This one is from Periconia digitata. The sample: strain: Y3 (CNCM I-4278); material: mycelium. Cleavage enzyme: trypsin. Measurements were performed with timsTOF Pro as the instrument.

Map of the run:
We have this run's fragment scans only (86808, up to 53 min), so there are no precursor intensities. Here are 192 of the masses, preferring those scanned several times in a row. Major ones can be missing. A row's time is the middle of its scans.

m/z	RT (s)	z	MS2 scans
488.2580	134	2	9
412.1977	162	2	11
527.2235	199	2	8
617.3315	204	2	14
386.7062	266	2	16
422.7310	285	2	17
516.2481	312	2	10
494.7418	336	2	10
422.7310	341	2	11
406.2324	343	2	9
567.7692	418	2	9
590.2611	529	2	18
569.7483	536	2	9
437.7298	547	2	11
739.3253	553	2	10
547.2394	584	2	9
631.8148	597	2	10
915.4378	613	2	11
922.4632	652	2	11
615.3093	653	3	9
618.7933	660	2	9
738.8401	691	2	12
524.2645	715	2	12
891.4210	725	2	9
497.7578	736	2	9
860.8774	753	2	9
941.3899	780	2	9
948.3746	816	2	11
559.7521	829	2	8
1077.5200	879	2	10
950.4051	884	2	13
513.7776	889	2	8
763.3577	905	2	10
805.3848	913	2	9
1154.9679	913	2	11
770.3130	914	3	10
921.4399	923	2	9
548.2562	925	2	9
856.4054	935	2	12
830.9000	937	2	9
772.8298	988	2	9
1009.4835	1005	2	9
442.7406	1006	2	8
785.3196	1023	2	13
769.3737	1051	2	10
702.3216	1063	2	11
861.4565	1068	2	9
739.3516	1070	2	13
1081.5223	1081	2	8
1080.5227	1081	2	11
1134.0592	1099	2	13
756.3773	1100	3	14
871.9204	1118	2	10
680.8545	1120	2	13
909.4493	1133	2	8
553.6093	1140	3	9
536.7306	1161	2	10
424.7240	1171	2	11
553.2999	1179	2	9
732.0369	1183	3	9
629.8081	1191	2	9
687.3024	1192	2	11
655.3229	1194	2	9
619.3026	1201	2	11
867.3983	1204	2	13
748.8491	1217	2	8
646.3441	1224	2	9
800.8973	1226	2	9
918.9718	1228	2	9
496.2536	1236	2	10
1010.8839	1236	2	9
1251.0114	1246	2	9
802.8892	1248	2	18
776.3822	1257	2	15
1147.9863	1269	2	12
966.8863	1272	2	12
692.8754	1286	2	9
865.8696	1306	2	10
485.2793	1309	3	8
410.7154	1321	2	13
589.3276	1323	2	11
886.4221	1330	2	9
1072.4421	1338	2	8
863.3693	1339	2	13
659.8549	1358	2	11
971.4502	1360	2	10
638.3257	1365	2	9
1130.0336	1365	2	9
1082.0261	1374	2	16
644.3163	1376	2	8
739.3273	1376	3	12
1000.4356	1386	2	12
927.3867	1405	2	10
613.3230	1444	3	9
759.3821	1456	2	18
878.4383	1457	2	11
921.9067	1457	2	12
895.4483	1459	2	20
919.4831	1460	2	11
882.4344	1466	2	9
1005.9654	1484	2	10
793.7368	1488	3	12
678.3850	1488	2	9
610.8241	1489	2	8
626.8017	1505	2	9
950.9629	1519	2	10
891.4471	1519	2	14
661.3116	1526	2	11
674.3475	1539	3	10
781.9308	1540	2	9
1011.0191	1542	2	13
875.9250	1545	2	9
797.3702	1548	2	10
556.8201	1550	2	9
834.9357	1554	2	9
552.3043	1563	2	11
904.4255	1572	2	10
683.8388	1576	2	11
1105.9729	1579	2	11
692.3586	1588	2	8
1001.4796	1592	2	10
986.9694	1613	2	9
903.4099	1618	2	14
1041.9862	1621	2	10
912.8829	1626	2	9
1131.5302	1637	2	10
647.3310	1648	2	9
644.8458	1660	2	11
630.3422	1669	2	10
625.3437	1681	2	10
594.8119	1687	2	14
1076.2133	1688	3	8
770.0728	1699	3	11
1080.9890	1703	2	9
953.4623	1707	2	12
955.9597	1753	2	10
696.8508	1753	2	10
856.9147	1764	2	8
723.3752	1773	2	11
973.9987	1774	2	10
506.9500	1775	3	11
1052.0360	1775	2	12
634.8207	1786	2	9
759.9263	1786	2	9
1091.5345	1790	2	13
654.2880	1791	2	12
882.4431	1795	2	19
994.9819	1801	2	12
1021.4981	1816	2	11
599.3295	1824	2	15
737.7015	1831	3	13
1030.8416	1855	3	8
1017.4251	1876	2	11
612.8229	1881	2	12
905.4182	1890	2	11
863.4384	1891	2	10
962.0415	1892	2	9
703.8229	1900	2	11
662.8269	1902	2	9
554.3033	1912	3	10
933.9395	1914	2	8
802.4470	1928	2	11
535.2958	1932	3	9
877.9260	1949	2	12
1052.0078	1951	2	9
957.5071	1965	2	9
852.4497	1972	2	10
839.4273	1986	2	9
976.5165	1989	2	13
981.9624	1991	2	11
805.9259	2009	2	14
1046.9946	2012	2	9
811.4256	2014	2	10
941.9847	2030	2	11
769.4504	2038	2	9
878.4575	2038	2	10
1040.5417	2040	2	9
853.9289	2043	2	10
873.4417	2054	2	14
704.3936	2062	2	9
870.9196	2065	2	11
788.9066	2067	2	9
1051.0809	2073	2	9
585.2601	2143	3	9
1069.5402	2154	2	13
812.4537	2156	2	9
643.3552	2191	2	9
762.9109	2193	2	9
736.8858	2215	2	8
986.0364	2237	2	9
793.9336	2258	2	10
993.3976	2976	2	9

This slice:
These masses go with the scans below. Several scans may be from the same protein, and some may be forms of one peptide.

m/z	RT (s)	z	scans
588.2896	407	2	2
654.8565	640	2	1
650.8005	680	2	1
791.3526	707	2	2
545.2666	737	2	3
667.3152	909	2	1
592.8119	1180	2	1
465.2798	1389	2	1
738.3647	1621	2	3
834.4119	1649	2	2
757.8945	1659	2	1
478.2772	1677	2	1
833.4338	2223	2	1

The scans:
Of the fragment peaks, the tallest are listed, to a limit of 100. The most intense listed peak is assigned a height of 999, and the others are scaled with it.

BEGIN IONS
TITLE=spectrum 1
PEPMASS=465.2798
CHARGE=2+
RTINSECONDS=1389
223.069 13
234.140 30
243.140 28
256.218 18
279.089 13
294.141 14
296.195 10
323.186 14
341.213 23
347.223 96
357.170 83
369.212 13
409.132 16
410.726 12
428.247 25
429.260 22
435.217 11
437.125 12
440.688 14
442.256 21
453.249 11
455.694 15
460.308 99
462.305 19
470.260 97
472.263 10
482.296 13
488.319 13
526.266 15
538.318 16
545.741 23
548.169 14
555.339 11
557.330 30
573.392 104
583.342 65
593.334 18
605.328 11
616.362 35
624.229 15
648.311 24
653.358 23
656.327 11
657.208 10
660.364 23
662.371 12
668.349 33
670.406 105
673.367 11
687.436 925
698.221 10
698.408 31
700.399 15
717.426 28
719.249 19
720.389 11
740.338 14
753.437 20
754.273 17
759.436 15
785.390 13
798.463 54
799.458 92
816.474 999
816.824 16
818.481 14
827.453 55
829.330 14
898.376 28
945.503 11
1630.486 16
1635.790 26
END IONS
Peaks accounted for: 234.140: y2; 347.223: y3; 460.308: y4; 573.392: y5; 687.436: y6; 816.474: y7; 357.170: b3; 470.260: b4; 583.342: b5; 670.406: y6-17; 798.463: y7-18; 799.458: y7-17; 341.213: internal NIL
ID: IENILISK (very strong)

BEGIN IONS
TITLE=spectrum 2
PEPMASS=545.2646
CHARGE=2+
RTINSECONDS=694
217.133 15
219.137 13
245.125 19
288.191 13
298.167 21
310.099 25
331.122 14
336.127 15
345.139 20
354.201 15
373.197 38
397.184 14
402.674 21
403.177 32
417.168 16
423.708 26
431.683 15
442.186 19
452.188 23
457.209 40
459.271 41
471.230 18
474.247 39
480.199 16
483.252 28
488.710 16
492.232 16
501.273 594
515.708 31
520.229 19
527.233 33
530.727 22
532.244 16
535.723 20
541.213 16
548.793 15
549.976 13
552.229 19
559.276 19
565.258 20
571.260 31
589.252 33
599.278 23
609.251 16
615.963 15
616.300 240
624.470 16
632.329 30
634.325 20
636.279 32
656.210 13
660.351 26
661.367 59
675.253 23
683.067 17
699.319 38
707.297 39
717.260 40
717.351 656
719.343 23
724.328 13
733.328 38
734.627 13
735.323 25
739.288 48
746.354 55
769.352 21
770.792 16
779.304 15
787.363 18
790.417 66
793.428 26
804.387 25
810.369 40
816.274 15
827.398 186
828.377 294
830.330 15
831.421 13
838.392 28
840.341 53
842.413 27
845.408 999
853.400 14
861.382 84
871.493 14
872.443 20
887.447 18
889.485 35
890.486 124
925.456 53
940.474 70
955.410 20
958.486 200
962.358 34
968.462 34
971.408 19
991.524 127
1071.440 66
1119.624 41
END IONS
Peaks accounted for: 501.273: y4; 616.300: y5; 717.351: y6; 845.408: y7; 958.486: y8; 373.197: b3; 474.247: b4; 787.363: b7; 599.278: y5-17; 827.398: y7-18; 828.377: y7-17; 940.474: y8-18; 471.230: y8-17(2+); 457.209: b4-17; 571.260: b5-18; 769.352: b7-18; 217.133: a2; 345.139: internal QTD
ID: MLQTDPTQR (very strong)

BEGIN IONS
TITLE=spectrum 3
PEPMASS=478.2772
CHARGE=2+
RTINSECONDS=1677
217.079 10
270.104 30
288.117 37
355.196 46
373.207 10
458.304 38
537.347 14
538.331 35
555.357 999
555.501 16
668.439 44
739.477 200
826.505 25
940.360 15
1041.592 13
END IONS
Peaks accounted for: 458.304: y4; 555.357: y5; 668.439: y6; 739.477: y7; 826.505: y8; 217.079: b2; 288.117: b3; 538.331: y5-17; 270.104: b3-18
ID: ESAIPGLLR (very strong)

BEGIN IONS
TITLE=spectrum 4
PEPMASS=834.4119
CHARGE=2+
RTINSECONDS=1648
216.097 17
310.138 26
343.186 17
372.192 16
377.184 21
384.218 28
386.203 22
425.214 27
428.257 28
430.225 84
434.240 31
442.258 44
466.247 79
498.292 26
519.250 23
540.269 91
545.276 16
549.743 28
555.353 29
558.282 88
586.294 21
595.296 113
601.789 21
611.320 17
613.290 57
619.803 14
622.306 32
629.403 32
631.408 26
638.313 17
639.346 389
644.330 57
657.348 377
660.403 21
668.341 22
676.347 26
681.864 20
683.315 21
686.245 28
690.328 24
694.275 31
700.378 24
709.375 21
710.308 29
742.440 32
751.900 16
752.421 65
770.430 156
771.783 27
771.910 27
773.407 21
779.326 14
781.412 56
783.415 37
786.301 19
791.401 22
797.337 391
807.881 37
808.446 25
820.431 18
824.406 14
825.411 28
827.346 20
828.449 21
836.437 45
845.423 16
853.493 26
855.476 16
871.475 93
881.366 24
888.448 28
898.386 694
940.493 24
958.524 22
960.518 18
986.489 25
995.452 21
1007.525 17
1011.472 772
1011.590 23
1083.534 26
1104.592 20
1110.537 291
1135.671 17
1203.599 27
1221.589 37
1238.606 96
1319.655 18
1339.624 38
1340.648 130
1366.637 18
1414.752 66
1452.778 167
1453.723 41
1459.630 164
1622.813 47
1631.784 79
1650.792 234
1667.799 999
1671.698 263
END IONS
Peaks accounted for: 466.247: y3; 710.308: y5; 797.337: y6; 898.386: y7; 1011.472: y8; 1110.537: y9; 1238.606: y10; 619.803: y10(2+); 1339.624: y11; 216.097: b2; 430.225: b4; 558.282: b5; 657.348: b6; 770.430: b7; 871.475: b8; 958.524: b9; 779.326: y6-18; 881.366: y7-17; 1221.589: y10-17; 540.269: b5-18; 639.346: b6-18; 752.421: b7-18; 853.493: b8-18; 940.493: b9-18; 742.440: a7; 825.411: precursor-18(2+)
ID: SQLTQVLTSDEYQR (very strong)

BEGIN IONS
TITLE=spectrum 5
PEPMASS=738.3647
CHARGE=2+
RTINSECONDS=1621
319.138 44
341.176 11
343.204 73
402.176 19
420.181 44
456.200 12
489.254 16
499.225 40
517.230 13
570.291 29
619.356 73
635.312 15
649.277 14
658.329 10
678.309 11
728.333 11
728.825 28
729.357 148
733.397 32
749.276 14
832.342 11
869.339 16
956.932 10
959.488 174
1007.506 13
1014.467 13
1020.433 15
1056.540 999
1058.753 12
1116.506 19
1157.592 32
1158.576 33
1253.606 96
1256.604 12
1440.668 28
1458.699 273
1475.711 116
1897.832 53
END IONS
Peaks accounted for: 343.204: y3; 619.356: y5; 733.397: y6; 959.488: y8; 1056.540: y9; 1157.592: y10; 319.138: b3; 420.181: b4; 517.230: b5; 1020.433: b9; 570.291: y10-18(2+); 1253.606: y11-18; 402.176: b4-18; 499.225: b5-18; 1116.506: b10-17; 729.357: precursor-18(2+); 1475.711: precursor
ID: GFNTPPENYLPAR (very strong)

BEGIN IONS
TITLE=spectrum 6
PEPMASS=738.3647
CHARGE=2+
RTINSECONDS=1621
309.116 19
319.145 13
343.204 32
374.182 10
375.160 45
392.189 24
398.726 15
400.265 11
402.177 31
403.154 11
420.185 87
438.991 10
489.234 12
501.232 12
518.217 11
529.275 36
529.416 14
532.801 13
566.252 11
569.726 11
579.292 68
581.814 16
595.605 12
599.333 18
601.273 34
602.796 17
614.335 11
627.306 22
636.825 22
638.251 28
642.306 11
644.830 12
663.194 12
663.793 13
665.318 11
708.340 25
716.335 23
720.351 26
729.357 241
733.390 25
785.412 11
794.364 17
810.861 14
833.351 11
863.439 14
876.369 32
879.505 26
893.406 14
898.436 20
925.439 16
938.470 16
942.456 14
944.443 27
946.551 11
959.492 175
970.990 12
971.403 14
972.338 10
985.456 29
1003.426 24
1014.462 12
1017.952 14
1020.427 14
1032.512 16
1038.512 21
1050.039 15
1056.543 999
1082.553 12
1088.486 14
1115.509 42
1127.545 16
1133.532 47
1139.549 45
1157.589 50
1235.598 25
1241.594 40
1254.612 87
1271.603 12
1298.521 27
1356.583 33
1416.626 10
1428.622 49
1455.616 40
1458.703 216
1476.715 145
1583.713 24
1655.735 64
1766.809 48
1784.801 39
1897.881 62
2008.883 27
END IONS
Same precursor as scan 5 and at about the same time. The peaks in common include that scan's b3, b4, b9, y3, y6, y8, y9 and y10.
Peaks accounted for: 343.204: y3; 733.390: y6; 959.492: y8; 1056.543: y9; 1157.589: y10; 579.292: y10(2+); 319.145: b3; 420.185: b4; 1020.427: b9; 1133.532: b10; 942.456: y8-17; 1038.512: y9-18; 1254.612: y11-17; 627.306: y11-18(2+); 402.177: b4-18; 403.154: b4-17; 1003.426: b9-17; 1115.509: b10-18; 392.189: a4; 729.357: precursor-18(2+)
ID: GFNTPPENYLPAR (very strong)

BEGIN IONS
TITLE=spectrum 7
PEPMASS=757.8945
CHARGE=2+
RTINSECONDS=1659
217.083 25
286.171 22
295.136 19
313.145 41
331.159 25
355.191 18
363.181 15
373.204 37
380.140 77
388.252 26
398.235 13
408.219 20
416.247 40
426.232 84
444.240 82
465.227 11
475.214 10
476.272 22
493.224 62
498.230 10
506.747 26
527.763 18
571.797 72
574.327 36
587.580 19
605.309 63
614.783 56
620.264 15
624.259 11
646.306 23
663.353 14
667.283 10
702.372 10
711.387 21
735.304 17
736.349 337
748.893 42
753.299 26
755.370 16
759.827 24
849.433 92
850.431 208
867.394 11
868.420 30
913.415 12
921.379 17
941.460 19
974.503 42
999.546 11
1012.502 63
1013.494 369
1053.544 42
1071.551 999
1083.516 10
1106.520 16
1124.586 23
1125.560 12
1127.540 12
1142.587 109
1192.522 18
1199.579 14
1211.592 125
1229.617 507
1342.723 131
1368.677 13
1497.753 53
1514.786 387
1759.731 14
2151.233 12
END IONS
Peaks accounted for: 388.252: y4; 574.327: y5; 974.503: y9; 1071.551: y10; 1142.587: y11; 571.797: y11(2+); 1229.617: y12; 286.171: b3; 373.204: b4; 444.240: b5; 941.460: b10; 1127.540: b11; 1368.677: b14; 1053.544: y10-18; 527.763: y10-17(2+); 1124.586: y11-18; 1125.560: y11-17; 1211.592: y12-18; 355.191: b4-18; 426.232: b5-18; 416.247: a5; 748.893: precursor-18(2+); 1514.786: precursor; 498.230: internal PNTGQ
ID: TAISAPNTGQWALGK (very strong)

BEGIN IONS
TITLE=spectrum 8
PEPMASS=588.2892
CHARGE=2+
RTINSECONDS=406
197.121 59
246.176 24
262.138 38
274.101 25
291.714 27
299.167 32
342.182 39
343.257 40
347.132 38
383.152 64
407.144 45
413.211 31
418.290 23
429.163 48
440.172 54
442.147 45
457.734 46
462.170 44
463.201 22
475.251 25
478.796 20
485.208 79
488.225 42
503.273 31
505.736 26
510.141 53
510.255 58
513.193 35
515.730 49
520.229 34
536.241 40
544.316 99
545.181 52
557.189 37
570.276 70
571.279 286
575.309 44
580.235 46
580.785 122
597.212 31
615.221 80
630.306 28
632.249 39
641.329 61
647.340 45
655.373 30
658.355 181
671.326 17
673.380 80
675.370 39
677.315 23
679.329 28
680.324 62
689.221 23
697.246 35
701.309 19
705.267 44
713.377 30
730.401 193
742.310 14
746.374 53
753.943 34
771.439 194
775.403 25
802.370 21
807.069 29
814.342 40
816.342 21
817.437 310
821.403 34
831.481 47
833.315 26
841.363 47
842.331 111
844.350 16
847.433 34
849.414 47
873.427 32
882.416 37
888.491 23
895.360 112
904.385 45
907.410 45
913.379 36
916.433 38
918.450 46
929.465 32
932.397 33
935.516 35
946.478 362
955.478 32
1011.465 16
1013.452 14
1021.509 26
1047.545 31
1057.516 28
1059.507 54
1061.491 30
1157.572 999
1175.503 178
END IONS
Peaks accounted for: 246.176: y2; 673.380: y6; 730.401: y7; 817.437: y8; 946.478: y9; 1047.545: y10; 632.249: b6; 655.373: y6-18; 713.377: y7-17; 929.465: y9-17; 429.163: b4-17; 615.221: b6-17; 742.310: b7-18; 841.363: b8-18; 842.331: b8-17; 913.379: b9-17; 1011.465: b10-18; 274.101: internal ESG; 299.167: internal QVA
ID: QTESGEQVAVK (very strong)

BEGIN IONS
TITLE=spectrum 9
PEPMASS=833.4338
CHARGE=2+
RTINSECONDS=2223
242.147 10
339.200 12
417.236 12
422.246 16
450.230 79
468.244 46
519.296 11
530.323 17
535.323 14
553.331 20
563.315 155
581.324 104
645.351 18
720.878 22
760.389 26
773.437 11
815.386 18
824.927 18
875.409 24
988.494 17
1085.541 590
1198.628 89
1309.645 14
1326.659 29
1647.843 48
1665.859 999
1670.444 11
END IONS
Peaks accounted for: 530.323: y4; 645.351: y5; 760.389: y6; 875.409: y7; 988.494: y8; 1085.541: y9; 1198.628: y10; 468.244: b4; 581.324: b5; 1309.645: y11-17; 450.230: b4-18; 563.315: b5-18; 553.331: a5; 824.927: precursor-17(2+); 1665.859: precursor; 242.147: internal LQ; 339.200: internal PLQ
ID: EPLQLPLDDDIIER (very strong)

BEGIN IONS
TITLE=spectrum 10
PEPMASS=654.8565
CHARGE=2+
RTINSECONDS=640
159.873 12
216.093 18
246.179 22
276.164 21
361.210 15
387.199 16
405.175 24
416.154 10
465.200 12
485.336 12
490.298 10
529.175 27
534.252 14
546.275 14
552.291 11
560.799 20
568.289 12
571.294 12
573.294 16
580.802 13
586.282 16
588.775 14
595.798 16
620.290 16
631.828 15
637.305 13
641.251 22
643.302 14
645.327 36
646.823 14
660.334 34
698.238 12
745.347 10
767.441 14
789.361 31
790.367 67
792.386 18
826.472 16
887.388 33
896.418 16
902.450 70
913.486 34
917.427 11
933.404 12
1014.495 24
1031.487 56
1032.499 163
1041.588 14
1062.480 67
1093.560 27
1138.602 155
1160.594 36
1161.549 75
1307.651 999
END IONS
Peaks accounted for: 485.336: y4; 826.472: y7; 913.486: y8; 1138.602: y10; 560.799: y10-18(2+); 1032.499: b10-17; 573.294: b11-17(2+)
ID: AVPQSPDEKPLK (weak)

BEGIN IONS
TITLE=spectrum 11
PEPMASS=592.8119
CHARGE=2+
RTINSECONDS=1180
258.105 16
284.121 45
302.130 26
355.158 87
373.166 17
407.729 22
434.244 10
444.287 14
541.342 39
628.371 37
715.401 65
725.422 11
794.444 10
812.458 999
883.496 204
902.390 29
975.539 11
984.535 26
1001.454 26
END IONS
Peaks accounted for: 444.287: y4; 541.342: y5; 628.371: y6; 715.401: y7; 812.458: y8; 883.496: y9; 984.535: y10; 302.130: b3; 373.166: b4; 794.444: y8-18; 284.121: b3-18; 355.158: b4-18
ID: [Acetyl]-SATAPSSPAVVR (very strong)

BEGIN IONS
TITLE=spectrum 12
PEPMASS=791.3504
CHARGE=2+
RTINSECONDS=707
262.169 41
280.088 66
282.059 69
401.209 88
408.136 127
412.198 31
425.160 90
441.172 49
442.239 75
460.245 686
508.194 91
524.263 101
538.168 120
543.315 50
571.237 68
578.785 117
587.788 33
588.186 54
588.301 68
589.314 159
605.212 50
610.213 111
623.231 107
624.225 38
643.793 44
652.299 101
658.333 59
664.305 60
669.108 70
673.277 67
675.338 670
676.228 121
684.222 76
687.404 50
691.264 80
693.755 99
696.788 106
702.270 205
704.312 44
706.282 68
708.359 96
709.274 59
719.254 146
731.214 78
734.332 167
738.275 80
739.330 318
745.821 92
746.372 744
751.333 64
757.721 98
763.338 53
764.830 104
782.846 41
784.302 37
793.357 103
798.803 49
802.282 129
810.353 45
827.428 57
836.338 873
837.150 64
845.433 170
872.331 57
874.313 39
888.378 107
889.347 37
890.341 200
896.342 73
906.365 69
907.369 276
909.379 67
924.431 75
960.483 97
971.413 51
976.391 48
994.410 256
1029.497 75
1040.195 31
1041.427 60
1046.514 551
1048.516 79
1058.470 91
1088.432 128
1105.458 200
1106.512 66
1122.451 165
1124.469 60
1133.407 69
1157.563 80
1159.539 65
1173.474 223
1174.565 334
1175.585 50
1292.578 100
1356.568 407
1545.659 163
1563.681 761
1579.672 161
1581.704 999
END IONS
Peaks accounted for: 460.245: y4; 588.301: y5; 675.338: y6; 746.372: y7; 845.433: y8; 1046.514: y10; 1174.565: y11; 587.788: y11(2+); 652.299: y12(2+); 408.136: b3; 623.231: b5; 836.338: b7; 907.369: b8; 994.410: b9; 1122.451: b10; 442.239: y4-18; 827.428: y8-18; 1029.497: y10-17; 1157.563: y11-17; 578.785: y11-18(2+); 643.793: y12-17(2+); 605.212: b5-18; 719.254: b6-18; 889.347: b8-18; 890.341: b8-17; 976.391: b9-18; 1105.458: b10-17; 782.846: precursor-17(2+); 1581.704: precursor
ID: DYEQSNVASQPTSR (very strong)

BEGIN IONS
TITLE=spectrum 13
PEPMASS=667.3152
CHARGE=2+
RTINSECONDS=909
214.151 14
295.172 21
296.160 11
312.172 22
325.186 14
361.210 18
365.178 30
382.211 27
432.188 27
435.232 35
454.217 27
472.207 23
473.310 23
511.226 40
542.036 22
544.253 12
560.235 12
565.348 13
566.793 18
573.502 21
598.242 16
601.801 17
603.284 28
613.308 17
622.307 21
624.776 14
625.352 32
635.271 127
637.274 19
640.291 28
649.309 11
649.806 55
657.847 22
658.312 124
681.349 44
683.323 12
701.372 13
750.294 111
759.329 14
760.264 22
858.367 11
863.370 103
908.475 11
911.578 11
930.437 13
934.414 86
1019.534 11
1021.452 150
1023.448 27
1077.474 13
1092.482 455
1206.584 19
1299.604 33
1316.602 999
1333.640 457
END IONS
Peaks accounted for: 312.172: y2; 472.207: y3; 635.271: y4; 750.294: y5; 863.370: y6; 432.188: y6(2+); 934.414: y7; 1021.452: y8; 511.226: y8(2+); 1092.482: y9; 603.284: y10(2+); 295.172: b3-18; 296.160: b3-17; 382.211: b4-18; 681.349: b7-18; 214.151: a2; 658.312: precursor-18(2+)
ID: QIASALDYC[Carbamidomethyl]HR (very strong)

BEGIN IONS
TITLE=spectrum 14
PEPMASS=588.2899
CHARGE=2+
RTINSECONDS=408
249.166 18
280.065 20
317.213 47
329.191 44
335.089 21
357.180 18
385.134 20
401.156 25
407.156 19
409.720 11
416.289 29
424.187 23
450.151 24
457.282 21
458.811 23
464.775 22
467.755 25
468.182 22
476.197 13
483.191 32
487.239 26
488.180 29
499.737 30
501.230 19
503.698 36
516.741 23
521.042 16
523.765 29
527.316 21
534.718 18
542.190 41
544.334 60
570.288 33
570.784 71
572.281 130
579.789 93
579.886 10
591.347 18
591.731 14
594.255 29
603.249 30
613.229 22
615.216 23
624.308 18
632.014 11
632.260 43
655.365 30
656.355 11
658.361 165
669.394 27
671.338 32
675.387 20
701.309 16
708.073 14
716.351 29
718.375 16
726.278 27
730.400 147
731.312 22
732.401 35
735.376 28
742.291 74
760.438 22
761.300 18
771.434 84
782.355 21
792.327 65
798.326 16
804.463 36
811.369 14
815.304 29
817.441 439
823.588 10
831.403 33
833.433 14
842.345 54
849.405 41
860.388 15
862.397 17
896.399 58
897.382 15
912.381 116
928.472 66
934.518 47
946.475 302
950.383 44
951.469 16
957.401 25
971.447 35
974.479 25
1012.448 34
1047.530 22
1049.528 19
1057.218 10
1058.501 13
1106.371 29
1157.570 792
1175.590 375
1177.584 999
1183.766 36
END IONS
The same precursor as scan 8 and at about the same time. Recurring here: that scan's b6, y7, y8, y9 and y10.
Peaks accounted for: 317.213: y3; 416.289: y4; 730.400: y7; 817.441: y8; 946.475: y9; 1047.530: y10; 632.260: b6; 527.316: y5-17; 655.365: y6-18; 656.355: y6-17; 928.472: y9-18; 615.216: b6-17; 742.291: b7-18; 842.345: b8-17; 1012.448: b10-17; 579.789: precursor-17(2+); 1175.590: precursor
ID: QTESGEQVAVK (very strong)

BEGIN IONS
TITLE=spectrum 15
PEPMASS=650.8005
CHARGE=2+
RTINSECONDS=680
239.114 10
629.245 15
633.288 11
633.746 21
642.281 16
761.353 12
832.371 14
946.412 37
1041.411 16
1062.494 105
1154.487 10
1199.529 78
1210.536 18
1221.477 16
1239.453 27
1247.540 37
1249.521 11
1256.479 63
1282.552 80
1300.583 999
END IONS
Peaks accounted for: 1062.494: y10; 239.114: b2; 1041.411: b10; 1154.487: b11; 642.281: precursor-17(2+)
ID: THGEDEVTDGLK (strong)

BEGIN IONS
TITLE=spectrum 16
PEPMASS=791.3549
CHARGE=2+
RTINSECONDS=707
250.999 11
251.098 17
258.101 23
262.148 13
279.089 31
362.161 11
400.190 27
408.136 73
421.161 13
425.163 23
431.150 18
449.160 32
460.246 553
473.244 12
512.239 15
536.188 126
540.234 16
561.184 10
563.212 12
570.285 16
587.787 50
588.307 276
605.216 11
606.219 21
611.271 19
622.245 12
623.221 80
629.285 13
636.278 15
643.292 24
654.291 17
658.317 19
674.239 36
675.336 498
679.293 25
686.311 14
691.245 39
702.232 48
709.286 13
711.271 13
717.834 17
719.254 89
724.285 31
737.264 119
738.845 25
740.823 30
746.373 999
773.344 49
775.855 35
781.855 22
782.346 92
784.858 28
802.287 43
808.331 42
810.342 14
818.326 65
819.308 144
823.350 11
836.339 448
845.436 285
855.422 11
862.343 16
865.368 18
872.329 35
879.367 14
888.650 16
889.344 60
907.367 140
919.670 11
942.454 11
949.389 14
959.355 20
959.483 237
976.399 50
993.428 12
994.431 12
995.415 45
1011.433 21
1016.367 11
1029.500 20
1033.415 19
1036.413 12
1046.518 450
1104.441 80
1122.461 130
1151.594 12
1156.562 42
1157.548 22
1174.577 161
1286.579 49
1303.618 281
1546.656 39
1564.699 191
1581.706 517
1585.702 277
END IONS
Same precursor as scan 12 and at about the same time. Shared peaks include scan 12's y4, y5, y6, y7, y8, y10, y11 and y11(2+).
Peaks accounted for: 262.148: y2; 460.246: y4; 588.307: y5; 675.336: y6; 746.373: y7; 845.436: y8; 959.483: y9; 1046.518: y10; 1174.577: y11; 587.787: y11(2+); 1303.618: y12; 408.136: b3; 536.188: b4; 623.221: b5; 737.264: b6; 836.339: b7; 907.367: b8; 1122.461: b10; 570.285: y5-18; 658.317: y6-17; 942.454: y9-17; 1029.500: y10-17; 1156.562: y11-18; 1157.548: y11-17; 1286.579: y12-17; 643.292: y12-18(2+); 605.216: b5-18; 719.254: b6-18; 818.326: b7-18; 819.308: b7-17; 889.344: b8-18; 976.399: b9-18; 1104.441: b10-18; 251.098: a2; 782.346: precursor-18(2+); 1581.706: precursor
ID: DYEQSNVASQPTSR (very strong)

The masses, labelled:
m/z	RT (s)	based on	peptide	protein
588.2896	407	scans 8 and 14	QTESGEQVAVK	non-specific serine/threonine protein kinase (A0A9W4U5P3)
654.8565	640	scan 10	AVPQSPDEKPLK (only a guess)	non-specific serine/threonine protein kinase (A0A9W4U5P3), if the peptide is right
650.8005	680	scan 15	THGEDEVTDGLK	non-specific serine/threonine protein kinase (A0A9W4U5P3)
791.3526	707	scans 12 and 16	DYEQSNVASQPTSR	non-specific serine/threonine protein kinase (A0A9W4U5P3)
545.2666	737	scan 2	MLQTDPTQR	non-specific serine/threonine protein kinase (A0A9W4U5P3)
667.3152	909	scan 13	QIASALDYC[Carbamidomethyl]HR	non-specific serine/threonine protein kinase (A0A9W4U5P3)
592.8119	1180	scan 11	[Acetyl]-SATAPSSPAVVR	non-specific serine/threonine protein kinase (A0A9W4U5P3)
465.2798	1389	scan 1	IENILISK	non-specific serine/threonine protein kinase (A0A9W4U5P3)
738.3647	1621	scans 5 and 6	GFNTPPENYLPAR	non-specific serine/threonine protein kinase (A0A9W4U5P3)
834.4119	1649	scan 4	SQLTQVLTSDEYQR	non-specific serine/threonine protein kinase (A0A9W4U5P3)
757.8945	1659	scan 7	TAISAPNTGQWALGK	non-specific serine/threonine protein kinase (A0A9W4U5P3)
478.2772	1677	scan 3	ESAIPGLLR	non-specific serine/threonine protein kinase (A0A9W4U5P3)
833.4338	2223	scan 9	EPLQLPLDDDIIER	non-specific serine/threonine protein kinase (A0A9W4U5P3)

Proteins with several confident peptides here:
- Scans 1, 2, 3, 4, 5, 6, 7, 8, 9, 11, 12, 13, 14, 15 and 16: 12 peptides of non-specific serine/threonine protein kinase (PDIGIT_LOCUS1161, A0A9W4U5P3). These scans cover residues 2-13, 67-80, 139-153, 168-178, 266-276, 286-293, 392-400, 415-441, 455-468, 597-608 and 632-640 of its 1039 residues. Scan 10 may belong here too.